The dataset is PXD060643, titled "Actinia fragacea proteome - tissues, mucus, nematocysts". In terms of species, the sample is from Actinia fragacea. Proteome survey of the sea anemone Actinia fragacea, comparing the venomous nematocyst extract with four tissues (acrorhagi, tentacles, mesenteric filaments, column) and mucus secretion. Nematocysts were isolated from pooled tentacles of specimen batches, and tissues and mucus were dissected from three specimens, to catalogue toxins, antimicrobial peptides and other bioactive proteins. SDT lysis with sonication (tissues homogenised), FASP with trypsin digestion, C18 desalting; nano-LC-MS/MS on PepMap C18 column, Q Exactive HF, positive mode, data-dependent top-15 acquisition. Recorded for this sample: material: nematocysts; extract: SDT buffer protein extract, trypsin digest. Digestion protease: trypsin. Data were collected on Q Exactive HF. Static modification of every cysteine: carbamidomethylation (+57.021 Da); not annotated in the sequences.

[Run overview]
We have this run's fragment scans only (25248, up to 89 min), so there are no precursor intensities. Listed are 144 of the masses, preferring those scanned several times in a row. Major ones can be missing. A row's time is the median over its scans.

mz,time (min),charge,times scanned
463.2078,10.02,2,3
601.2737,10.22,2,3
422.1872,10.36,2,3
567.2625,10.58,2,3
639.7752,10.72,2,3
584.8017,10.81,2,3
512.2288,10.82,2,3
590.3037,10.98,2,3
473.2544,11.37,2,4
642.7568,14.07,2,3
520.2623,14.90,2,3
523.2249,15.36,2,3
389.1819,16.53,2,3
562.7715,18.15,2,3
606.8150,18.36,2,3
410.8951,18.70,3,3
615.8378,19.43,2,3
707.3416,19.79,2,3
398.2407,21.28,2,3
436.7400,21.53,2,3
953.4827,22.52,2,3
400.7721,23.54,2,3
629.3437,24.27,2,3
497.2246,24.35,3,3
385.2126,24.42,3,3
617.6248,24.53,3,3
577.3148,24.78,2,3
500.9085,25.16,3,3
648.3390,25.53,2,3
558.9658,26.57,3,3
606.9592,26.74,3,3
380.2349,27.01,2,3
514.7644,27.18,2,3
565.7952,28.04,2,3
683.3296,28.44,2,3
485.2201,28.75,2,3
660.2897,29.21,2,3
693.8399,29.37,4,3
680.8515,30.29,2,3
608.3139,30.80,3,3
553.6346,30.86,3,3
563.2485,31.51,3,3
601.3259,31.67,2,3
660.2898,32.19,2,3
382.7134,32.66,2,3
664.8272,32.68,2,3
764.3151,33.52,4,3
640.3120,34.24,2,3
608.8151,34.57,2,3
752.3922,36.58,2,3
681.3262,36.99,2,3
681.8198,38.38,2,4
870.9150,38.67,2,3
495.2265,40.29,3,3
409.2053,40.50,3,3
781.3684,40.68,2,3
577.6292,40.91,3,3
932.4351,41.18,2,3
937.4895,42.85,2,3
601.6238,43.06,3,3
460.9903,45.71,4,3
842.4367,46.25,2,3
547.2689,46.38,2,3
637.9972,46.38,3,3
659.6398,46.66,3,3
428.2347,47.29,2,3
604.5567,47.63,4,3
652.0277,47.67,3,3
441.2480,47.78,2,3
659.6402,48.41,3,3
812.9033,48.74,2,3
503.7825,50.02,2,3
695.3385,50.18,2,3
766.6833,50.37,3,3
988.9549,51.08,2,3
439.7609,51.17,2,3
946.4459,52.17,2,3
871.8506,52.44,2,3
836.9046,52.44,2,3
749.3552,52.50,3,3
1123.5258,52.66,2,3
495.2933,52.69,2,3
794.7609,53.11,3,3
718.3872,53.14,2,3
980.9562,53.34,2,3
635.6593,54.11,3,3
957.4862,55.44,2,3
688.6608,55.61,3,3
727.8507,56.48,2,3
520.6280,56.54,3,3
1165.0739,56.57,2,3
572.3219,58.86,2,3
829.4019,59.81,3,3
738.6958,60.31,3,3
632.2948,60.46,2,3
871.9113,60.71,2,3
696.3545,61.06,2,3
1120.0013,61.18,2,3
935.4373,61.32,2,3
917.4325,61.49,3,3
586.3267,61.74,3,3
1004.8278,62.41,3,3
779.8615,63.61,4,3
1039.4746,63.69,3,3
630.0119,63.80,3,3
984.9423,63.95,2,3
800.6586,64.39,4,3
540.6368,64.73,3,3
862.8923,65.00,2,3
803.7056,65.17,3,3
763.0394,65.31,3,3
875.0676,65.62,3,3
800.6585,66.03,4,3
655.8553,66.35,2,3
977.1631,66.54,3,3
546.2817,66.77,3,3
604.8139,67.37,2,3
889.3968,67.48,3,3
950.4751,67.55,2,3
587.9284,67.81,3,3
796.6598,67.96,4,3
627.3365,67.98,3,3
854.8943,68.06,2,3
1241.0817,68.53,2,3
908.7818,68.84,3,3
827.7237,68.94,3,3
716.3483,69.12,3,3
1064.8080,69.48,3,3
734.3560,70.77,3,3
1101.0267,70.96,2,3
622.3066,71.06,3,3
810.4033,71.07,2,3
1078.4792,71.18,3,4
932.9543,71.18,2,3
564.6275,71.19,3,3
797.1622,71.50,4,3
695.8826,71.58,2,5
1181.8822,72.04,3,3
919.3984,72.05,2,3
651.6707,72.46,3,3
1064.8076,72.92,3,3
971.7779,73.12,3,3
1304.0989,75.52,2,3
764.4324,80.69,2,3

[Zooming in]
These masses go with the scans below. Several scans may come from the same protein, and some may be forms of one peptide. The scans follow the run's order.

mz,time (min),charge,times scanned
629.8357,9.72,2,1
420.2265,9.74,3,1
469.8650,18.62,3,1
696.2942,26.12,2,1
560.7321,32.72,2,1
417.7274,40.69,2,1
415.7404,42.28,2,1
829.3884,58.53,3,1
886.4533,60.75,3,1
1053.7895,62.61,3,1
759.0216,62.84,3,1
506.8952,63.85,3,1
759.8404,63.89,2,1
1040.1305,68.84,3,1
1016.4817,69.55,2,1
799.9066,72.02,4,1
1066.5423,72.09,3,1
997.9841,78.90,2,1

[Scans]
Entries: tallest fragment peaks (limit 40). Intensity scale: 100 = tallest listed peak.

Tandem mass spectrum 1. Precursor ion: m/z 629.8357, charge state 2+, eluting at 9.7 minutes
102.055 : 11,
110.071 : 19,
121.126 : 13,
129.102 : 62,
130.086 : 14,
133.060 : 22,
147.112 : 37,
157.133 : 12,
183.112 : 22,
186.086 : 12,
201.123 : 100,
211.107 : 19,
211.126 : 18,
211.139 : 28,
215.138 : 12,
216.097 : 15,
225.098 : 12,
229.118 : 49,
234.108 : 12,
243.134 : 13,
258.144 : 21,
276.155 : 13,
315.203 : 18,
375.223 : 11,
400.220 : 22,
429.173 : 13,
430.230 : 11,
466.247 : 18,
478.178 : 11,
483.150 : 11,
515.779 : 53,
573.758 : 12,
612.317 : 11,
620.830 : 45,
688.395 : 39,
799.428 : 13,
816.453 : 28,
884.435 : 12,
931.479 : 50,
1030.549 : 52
Rank 1: EVVDQGQKVEK - 99%
Protein: Tubulin-specific chaperone A (LOC116307163, A0A6P8J110, Actinia tenebrosa)
Assignments:
y1 147.11
y2 276.16
y3 375.22
y6 688.40
y7 816.45
y8 931.48
y8^2 466.25
y9 1030.55
y9^2 515.78
b2 229.12
b8 884.44
y1-H2O 129.10
y1-NH3 130.09
y2-H2O 258.14
y7-NH3 799.43
y7-NH3^2 400.22
b2-H2O 211.11
a1 102.06
a2 201.12
precursor-H2O^2 620.83
QG internal 186.09
DQGQ internal 429.17

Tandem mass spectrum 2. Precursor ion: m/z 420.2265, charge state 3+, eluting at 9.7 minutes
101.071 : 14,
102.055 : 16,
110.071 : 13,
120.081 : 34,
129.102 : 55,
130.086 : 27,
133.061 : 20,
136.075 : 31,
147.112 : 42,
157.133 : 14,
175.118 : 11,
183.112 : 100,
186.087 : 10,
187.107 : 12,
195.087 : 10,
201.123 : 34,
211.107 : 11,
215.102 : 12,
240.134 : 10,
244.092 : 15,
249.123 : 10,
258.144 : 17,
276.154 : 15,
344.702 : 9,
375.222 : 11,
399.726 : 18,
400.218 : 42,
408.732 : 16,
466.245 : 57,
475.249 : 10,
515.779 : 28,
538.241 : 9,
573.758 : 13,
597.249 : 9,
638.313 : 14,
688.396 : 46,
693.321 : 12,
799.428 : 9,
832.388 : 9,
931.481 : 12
The same neutral mass as scan 1, in a different charge state and at about the same time. Recurring here: that scan's y1, y2, y3, y6, y8, y8^2 and y9^2.
Rank 1: EVVDQGQKVEK - 99%
Protein: Tubulin-specific chaperone A (LOC116307163, A0A6P8J110, Actinia tenebrosa)
Assignments:
y1 147.11
y2 276.15
y3 375.22
y6 688.40
y6^2 344.70
y7^2 408.73
y8 931.48
y8^2 466.25
y9^2 515.78
y1-H2O 129.10
y1-NH3 130.09
y2-H2O 258.14
y7-NH3 799.43
y7-H2O^2 399.73
y7-NH3^2 400.22
b2-H2O 211.11
a1 102.06
a2 201.12
QG internal 186.09
VD-CO internal 187.11
VD internal 215.10
DQ internal 244.09
Q immonium 101.07

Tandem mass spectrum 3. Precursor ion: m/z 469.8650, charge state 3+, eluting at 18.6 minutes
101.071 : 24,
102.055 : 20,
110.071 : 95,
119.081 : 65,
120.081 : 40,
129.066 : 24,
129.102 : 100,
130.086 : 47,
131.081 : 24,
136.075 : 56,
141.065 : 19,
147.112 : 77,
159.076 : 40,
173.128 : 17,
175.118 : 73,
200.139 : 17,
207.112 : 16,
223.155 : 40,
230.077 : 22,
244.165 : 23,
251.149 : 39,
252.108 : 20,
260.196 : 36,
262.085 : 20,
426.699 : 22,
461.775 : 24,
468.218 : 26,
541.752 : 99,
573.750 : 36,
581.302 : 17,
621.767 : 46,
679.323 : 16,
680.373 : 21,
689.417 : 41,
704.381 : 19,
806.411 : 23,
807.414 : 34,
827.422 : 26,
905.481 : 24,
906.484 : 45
Rank 1: TCFM(ox)QYDRDR - 90%
Protein: Sorcin-like isoform X1 (LOC116305206, A0A6P8IVC6, Actinia tenebrosa)
Assignments:
y1 175.12
y6^2 426.70
y8^2 573.75
b2 262.09
y8-CH4SO^2 541.75
Q immonium 101.07
F immonium 120.08
Y immonium 136.08

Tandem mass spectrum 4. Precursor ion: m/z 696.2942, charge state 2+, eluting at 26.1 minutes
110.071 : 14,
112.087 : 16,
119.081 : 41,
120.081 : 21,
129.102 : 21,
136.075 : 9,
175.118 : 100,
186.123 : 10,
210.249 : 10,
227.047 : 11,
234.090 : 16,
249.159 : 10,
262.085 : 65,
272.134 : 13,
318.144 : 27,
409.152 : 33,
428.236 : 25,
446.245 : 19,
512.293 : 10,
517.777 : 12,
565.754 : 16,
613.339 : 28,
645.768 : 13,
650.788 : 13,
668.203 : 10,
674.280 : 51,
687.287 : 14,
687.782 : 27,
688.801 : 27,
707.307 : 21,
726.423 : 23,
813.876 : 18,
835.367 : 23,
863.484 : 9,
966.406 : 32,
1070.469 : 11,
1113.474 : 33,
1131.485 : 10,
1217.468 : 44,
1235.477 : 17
Compared with scan 3, this peptide measures about 16.00 Da lighter. Shared peaks include scan 3's b2 and y1. Shifted by that mass, divided by the ion's charge: scan 3's y8^2 to 565.75.
Rank 1: TCFMQYDRDR - 99%
Protein: Sorcin-like isoform X1 (LOC116305206, A0A6P8IVC6, Actinia tenebrosa)
Assignments:
y1 175.12
y3 446.25
y8^2 565.75
y9^2 645.77
b2 262.09
b3 409.15
b9 1217.47
y2-H2O 272.13
y3-H2O 428.24
y5-NH3 707.31
y6-NH3 835.37
y7-NH3 966.41
y8-NH3 1113.47
a2 234.09
precursor-H2O^2 687.29
precursor-NH3^2 687.78
R-NH3 immonium 112.09
F immonium 120.08
Y immonium 136.08

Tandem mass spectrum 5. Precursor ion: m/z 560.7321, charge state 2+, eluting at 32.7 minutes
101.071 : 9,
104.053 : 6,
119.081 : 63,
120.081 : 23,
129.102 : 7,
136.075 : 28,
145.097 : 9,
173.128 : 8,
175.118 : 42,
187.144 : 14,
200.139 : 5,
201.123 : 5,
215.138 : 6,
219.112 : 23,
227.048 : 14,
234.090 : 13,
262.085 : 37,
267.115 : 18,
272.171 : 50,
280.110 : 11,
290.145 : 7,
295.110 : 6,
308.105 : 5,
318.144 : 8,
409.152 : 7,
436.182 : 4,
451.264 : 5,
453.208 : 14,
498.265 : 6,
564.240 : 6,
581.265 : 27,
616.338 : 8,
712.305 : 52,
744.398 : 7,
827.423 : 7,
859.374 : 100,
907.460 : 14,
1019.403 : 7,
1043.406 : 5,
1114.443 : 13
Against scan 4, this peptide measures about 271.12 Da lighter. The peaks in common include scan 4's b2, b3 and y1.
Rank 1: TCFMQYDR - 99%
Protein: Sorcin-like isoform X1 (LOC116305206, A0A6P8IVC6, Actinia tenebrosa)
Assignments:
y1 175.12
y2 290.15
y3 453.21
y4 581.27
y5 712.31
y6 859.37
y7 1019.40
b2 262.09
b3 409.15
y3-NH3 436.18
y4-NH3 564.24
a2 234.09
CF-CO internal 280.11
CF internal 308.11
Q immonium 101.07
M immonium 104.05
F immonium 120.08
Y immonium 136.08

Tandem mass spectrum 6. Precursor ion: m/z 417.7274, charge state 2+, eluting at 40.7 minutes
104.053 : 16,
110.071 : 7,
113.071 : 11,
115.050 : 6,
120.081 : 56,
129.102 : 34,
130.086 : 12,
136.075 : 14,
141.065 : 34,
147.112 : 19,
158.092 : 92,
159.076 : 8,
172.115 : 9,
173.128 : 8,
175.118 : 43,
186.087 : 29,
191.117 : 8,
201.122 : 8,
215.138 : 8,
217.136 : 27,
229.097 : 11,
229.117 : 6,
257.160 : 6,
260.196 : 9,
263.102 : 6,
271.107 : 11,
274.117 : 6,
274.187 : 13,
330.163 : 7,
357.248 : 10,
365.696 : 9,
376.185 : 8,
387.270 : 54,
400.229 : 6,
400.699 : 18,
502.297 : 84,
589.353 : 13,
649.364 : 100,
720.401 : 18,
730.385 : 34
Rank 1: NAFDLVR - 99%
Protein: Peroxidasin homolog (LOC116288916, A0A6P8H817, Actinia tenebrosa)
Assignments:
y1 175.12
y2 274.19
y3 387.27
y4 502.30
y5 649.36
y6 720.40
b2 186.09
y2-NH3 257.16
a2 158.09
DL-CO internal 201.12
DL internal 229.12
FD internal 263.10
FDL internal 376.19
F immonium 120.08

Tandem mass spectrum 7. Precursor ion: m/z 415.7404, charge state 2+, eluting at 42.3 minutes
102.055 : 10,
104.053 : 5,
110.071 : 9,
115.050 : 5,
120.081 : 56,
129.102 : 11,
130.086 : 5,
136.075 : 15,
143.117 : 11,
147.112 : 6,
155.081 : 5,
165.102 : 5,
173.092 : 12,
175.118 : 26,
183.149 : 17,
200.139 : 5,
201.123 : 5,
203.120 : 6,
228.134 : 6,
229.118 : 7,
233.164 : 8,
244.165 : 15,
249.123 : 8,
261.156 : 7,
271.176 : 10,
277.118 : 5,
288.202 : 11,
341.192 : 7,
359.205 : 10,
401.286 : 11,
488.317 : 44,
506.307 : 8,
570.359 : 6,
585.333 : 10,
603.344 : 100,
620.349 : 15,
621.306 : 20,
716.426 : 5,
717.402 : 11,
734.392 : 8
Rank 1: GGIDSILR - 99%
Protein: Peroxidasin homolog (LOC116288916, A0A6P8H817, Actinia tenebrosa)
Assignments:
y1 175.12
y2 288.20
y3 401.29
y4 488.32
y5 603.34
y6 716.43
b2 115.05
b3 228.13
y2-NH3 271.18
y5-H2O 585.33
a3 200.14
SI internal 201.12
ID internal 229.12

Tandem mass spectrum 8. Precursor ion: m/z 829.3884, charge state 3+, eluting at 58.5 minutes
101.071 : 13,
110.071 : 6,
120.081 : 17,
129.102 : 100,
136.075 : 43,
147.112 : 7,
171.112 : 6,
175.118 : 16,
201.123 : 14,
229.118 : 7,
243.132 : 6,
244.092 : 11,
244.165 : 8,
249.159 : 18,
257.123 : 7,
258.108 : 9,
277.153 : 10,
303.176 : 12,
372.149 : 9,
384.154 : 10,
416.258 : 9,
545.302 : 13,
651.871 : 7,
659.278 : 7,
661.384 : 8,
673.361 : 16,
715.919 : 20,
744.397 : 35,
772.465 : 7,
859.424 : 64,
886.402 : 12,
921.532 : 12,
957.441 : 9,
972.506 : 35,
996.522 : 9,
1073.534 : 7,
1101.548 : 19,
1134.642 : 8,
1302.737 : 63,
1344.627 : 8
Rank 1: YGYFQQVAGQDQEIDAQELQR - 99%
Protein: Sorcin-like isoform X1 (LOC116305206, A0A6P8IVC6, Actinia tenebrosa)
Assignments:
y1 175.12
y2 303.18
y3 416.26
y4 545.30
y5 673.36
y6 744.40
y7 859.42
y8 972.51
y9 1101.55
y11 1344.63
b3 384.15
b5 659.28
b7 886.40
b8 957.44
VA internal 171.11
ID-CO internal 201.12
ID internal 229.12
EI internal 243.13
QD internal 244.09
QQ internal 257.12
QE internal 258.11
QDQ internal 372.15
Q immonium 101.07
F immonium 120.08
Y immonium 136.08

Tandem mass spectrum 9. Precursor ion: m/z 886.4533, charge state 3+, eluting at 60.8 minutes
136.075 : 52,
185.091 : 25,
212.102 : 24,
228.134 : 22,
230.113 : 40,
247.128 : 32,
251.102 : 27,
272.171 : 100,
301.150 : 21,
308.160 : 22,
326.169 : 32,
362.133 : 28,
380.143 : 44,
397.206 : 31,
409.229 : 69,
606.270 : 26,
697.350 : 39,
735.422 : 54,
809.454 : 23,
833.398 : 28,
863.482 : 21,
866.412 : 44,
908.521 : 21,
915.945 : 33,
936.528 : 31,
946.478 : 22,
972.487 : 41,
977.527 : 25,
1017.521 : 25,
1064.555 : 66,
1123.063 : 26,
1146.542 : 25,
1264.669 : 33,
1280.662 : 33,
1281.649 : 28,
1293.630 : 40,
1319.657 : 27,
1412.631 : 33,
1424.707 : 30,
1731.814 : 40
Rank 1: QTLASNVLVGSYCSLSNQGGLVHPR - 99%
Protein: Eukaryotic translation initiation factor 6 (LOC116293109, A0A6P8HKQ6, Actinia tenebrosa)
Assignments:
y2 272.17
y3 409.23
y7 735.42
y8 863.48
y9 977.53
y10 1064.56
y12 1264.67
y13 1424.71
y16 1731.81
y16^2 866.41
y17^2 915.95
y18^2 972.49
b2 230.11
b2-H2O 212.10
b3-NH3 326.17
b4-NH3 397.21
b7-NH3 697.35
b8-H2O 809.45
b9-H2O 908.52
GGL internal 228.13
SY internal 251.10
SNV internal 301.15
Y immonium 136.08

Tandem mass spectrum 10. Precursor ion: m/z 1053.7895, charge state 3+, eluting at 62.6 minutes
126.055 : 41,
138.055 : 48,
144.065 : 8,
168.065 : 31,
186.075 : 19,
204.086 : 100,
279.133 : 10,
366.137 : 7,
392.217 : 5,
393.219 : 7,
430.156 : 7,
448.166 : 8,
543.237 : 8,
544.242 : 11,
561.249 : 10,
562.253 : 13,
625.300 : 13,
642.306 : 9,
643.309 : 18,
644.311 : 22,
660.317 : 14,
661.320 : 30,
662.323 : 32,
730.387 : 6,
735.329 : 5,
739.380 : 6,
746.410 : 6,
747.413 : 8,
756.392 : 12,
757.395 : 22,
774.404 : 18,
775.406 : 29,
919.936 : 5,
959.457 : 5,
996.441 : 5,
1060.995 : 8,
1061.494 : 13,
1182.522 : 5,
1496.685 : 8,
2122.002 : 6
Rank 1: no confident match

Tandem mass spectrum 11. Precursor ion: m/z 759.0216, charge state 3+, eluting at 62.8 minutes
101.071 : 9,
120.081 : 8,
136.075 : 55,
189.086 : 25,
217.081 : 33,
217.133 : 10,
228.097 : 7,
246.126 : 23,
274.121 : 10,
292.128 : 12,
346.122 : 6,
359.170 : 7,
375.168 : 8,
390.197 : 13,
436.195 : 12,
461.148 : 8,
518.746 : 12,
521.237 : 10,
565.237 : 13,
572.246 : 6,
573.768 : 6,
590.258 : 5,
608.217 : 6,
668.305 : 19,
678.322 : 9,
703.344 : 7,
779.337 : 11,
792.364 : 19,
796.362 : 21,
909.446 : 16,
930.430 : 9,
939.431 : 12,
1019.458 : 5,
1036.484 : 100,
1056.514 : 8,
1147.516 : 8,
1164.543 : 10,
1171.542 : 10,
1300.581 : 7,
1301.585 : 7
Rank 1: CLTASGISGTYQPFNLETCR - 99%
Protein: Sorcin-like isoform X1 (LOC116305206, A0A6P8IVC6, Actinia tenebrosa)
Assignments:
y3 436.20
y4 565.24
y5 678.32
y6 792.36
y7 939.43
y8 1036.48
y8^2 518.75
y9 1164.54
b2 274.12
b3 375.17
b6 590.26
b7 703.34
y8-NH3 1019.46
y9-NH3 1147.52
y9-H2O^2 573.77
b6-H2O 572.25
b10-H2O 930.43
a2 246.13
YQ internal 292.13
PFN internal 359.17
Q immonium 101.07
F immonium 120.08
Y immonium 136.08
Likely co-fragmented peptide: SEEDFIQFMNEK [z=2] - b2 217.08, b3 346.12, y3 390.20, b4 461.15, y4 521.24, b5 608.22, y5 668.31, y6 796.36, y7 909.45, y8 1056.51, y9 1171.54, y10 1300.58

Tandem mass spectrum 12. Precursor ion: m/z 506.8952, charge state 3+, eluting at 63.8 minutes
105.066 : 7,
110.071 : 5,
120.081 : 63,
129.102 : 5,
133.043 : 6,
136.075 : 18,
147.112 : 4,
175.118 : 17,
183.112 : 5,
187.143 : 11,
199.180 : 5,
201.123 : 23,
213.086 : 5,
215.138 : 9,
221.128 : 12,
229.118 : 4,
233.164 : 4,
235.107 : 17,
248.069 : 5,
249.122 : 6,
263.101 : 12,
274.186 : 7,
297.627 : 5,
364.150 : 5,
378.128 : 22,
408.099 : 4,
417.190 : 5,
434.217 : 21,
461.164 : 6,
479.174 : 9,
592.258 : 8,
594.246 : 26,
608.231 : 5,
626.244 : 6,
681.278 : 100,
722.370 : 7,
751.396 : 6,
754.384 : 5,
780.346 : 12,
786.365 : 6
Rank 1: ITFDDFVSCCVR - 99%
Protein: Sorcin-like isoform X1 (LOC116305206, A0A6P8IVC6, Actinia tenebrosa)
Assignments:
y1 175.12
y2 274.19
y3 434.22
y4 594.25
y4^2 297.63
y5 681.28
y6 780.35
b2 215.14
b5 592.26
y3-NH3 417.19
a2 187.14
TF-CO internal 221.13
FD-CO internal 235.11
SC internal 248.07
TF internal 249.12
FD internal 263.10
TFD internal 364.15
FDD internal 378.13
SCC internal 408.10
TFDD internal 479.17
F immonium 120.08
C(cam) immonium 133.04

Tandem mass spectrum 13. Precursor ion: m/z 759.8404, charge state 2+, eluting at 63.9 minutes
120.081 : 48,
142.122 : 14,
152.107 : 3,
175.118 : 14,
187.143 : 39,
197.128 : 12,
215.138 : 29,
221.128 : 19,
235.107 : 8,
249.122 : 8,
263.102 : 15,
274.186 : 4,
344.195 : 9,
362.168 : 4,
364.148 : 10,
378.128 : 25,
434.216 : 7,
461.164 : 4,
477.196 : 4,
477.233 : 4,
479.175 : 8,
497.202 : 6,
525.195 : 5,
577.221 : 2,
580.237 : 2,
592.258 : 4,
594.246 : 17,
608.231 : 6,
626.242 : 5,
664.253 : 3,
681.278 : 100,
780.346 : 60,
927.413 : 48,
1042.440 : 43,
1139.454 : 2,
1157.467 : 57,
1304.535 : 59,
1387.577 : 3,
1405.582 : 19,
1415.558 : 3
Same neutral mass as scan 12, at another charge and at about the same time. Shared peaks include that scan's b2, b5, y1, y2, y3, y4, y5 and y6.
Rank 1: ITFDDFVSCCVR - 99%
Protein: Sorcin-like isoform X1 (LOC116305206, A0A6P8IVC6, Actinia tenebrosa)
Assignments:
y1 175.12
y2 274.19
y3 434.22
y4 594.25
y5 681.28
y6 780.35
y7 927.41
y8 1042.44
y9 1157.47
y10 1304.54
y11 1405.58
b2 215.14
b4 477.23
b5 592.26
y4-NH3 577.22
y5-NH3 664.25
y9-H2O 1139.45
y11-H2O 1387.58
b2-H2O 197.13
b3-H2O 344.20
a2 187.14
TF-CO internal 221.13
FD-CO internal 235.11
TF internal 249.12
FD internal 263.10
DFV internal 362.17
TFD internal 364.15
FDD internal 378.13
DDFV internal 477.20
TFDD internal 479.18
FDDF internal 525.20
F immonium 120.08

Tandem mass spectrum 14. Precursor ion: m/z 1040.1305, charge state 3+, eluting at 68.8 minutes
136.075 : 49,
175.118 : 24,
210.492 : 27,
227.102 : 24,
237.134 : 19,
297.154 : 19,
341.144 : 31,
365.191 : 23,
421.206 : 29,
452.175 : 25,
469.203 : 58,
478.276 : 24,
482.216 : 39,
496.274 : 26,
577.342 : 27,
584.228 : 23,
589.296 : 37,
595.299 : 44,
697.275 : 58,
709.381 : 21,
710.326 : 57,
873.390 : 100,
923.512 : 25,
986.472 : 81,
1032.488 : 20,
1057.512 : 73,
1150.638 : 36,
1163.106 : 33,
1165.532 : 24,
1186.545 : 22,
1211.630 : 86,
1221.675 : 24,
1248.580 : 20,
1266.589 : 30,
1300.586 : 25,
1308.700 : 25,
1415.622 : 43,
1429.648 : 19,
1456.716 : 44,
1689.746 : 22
Rank 1: unassigned

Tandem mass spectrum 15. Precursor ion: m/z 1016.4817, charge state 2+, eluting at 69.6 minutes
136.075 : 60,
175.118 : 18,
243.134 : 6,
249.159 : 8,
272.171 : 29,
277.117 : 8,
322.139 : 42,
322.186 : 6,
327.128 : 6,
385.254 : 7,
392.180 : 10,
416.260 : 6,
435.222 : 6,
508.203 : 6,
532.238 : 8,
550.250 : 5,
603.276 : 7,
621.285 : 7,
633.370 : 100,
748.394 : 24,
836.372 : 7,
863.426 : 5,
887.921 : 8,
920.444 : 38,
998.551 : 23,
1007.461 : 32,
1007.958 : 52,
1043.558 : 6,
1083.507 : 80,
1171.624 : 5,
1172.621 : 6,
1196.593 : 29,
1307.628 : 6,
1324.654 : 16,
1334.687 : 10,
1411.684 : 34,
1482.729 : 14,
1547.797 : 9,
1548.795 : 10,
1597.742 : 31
Rank 1: unassigned

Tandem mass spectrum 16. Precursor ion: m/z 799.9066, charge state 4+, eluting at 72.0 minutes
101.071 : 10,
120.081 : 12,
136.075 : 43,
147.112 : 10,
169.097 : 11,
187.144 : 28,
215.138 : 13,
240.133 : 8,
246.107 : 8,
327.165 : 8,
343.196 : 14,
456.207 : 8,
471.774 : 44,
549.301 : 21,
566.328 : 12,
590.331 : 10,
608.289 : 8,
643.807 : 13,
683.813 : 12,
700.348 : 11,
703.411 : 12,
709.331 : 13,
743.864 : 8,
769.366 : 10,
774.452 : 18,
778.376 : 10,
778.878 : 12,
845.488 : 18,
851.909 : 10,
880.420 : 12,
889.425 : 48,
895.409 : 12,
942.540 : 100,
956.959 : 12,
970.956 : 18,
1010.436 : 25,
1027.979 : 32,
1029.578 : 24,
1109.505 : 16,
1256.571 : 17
Rank 1: SGTVEPHELHQALSSFGYNLSPAALNVMVK - 99%
Protein: Sorcin-like isoform X1 (LOC116305206, A0A6P8IVC6, Actinia tenebrosa)
Assignments:
y1 147.11
y5 590.33
y6 703.41
y7 774.45
y8 845.49
y9 942.54
y9^2 471.77
y10 1029.58
b3 246.11
b11^2 608.29
b12^2 643.81
b13^2 700.35
b14^2 743.86
b17^2 889.43
b18^2 970.96
b19^2 1027.98
b4-H2O 327.17
b5-H2O 456.21
b15-H2O^2 778.38
b16-H2O^2 851.91
b17-H2O^2 880.42
PA internal 169.10
PAA internal 240.13
PAALNV internal 566.33
Q immonium 101.07
F immonium 120.08
Y immonium 136.08
b15-H2O^2+i 778.88

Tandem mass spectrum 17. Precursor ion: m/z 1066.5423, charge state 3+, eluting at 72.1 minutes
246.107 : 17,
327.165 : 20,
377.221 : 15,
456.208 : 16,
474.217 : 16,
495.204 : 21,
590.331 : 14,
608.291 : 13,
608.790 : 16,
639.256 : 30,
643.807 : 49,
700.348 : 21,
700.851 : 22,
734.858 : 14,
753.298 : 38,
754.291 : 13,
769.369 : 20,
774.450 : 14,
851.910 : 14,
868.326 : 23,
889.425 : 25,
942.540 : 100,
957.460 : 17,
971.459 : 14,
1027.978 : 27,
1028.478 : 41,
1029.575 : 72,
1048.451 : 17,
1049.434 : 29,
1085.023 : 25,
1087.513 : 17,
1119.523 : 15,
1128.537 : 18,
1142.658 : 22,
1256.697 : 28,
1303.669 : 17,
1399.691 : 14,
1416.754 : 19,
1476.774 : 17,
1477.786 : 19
Rank 1: SGTVEPHELHQALSSFGYNLSPAALNVMVK at M+1 - 98%
Protein: Sorcin-like isoform X1 (LOC116305206, A0A6P8IVC6, Actinia tenebrosa)
Assignments:
y3 377.22
y5 590.33
y7 774.45
y9 942.54
y10 1029.58
y11 1142.66
y12 1256.70
y14 1476.77
b3 246.11
b5 474.22
b10 1087.51
b11^2 608.29
b12^2 643.81
b13 1399.69
b13^2 700.35
b17^2 889.43
b19^2 1027.98
b4-H2O 327.17
b5-H2O 456.21
b14-H2O^2 734.86
b16-H2O^2 851.91
b21-NH3^2 1119.52
b11^2+i 608.79
b13^2+i 700.85
b19^2+i 1028.48
y14+i 1477.79

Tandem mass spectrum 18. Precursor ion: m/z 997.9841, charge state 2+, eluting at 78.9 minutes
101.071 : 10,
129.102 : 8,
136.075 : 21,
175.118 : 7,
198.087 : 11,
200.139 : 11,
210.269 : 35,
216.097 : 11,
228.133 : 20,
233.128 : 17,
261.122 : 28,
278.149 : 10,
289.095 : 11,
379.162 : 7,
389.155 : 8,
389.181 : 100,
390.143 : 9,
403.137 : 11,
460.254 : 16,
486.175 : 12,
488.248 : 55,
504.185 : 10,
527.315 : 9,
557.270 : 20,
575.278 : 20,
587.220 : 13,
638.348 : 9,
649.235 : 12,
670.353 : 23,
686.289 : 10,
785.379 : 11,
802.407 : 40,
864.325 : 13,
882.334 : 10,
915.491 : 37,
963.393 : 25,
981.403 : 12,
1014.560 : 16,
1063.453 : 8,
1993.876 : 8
Rank 1: no peptide assigned

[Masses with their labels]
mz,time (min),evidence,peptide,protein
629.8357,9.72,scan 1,EVVDQGQKVEK,Tubulin-specific chaperone A (A0A6P8J110)
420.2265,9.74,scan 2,EVVDQGQKVEK,Tubulin-specific chaperone A (A0A6P8J110)
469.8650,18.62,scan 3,TCFM(ox)QYDRDR,Sorcin-like isoform X1 (A0A6P8IVC6)
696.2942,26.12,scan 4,TCFMQYDRDR,Sorcin-like isoform X1 (A0A6P8IVC6)
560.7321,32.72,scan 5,TCFMQYDR,Sorcin-like isoform X1 (A0A6P8IVC6)
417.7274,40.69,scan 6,NAFDLVR,Peroxidasin homolog (A0A6P8H817)
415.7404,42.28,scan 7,GGIDSILR,Peroxidasin homolog (A0A6P8H817)
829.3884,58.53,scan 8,YGYFQQVAGQDQEIDAQELQR,Sorcin-like isoform X1 (A0A6P8IVC6)
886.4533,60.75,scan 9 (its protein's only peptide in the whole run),QTLASNVLVGSYCSLSNQGGLVHPR,Eukaryotic translation initiation factor 6 (A0A6P8HKQ6) (rests on one peptide)
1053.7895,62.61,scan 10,unassigned,-
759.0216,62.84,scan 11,CLTASGISGTYQPFNLETCR,Sorcin-like isoform X1 (A0A6P8IVC6)
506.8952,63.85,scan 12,ITFDDFVSCCVR,Sorcin-like isoform X1 (A0A6P8IVC6)
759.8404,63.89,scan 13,ITFDDFVSCCVR,Sorcin-like isoform X1 (A0A6P8IVC6)
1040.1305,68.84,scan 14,unassigned,-
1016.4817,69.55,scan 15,unassigned,-
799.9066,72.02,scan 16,SGTVEPHELHQALSSFGYNLSPAALNVMVK,Sorcin-like isoform X1 (A0A6P8IVC6)
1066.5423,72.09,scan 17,SGTVEPHELHQALSSFGYNLSPAALNVMVK at M+1,Sorcin-like isoform X1 (A0A6P8IVC6)
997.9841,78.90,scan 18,unassigned,-

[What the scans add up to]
- Scans 3, 4, 5, 8, 11, 12, 13, 16 and 17: 6 peptides of Sorcin-like isoform X1 (LOC116305206, A0A6P8IVC6, Actinia tenebrosa). These scans cover residues 28-68, 99-138 and 146-157 of its 190 residues.
- Scans 6 and 7: 2 peptides of Peroxidasin homolog (LOC116288916, A0A6P8H817, Actinia tenebrosa). These scans cover residues 467-473 and 541-548 of its 743 residues.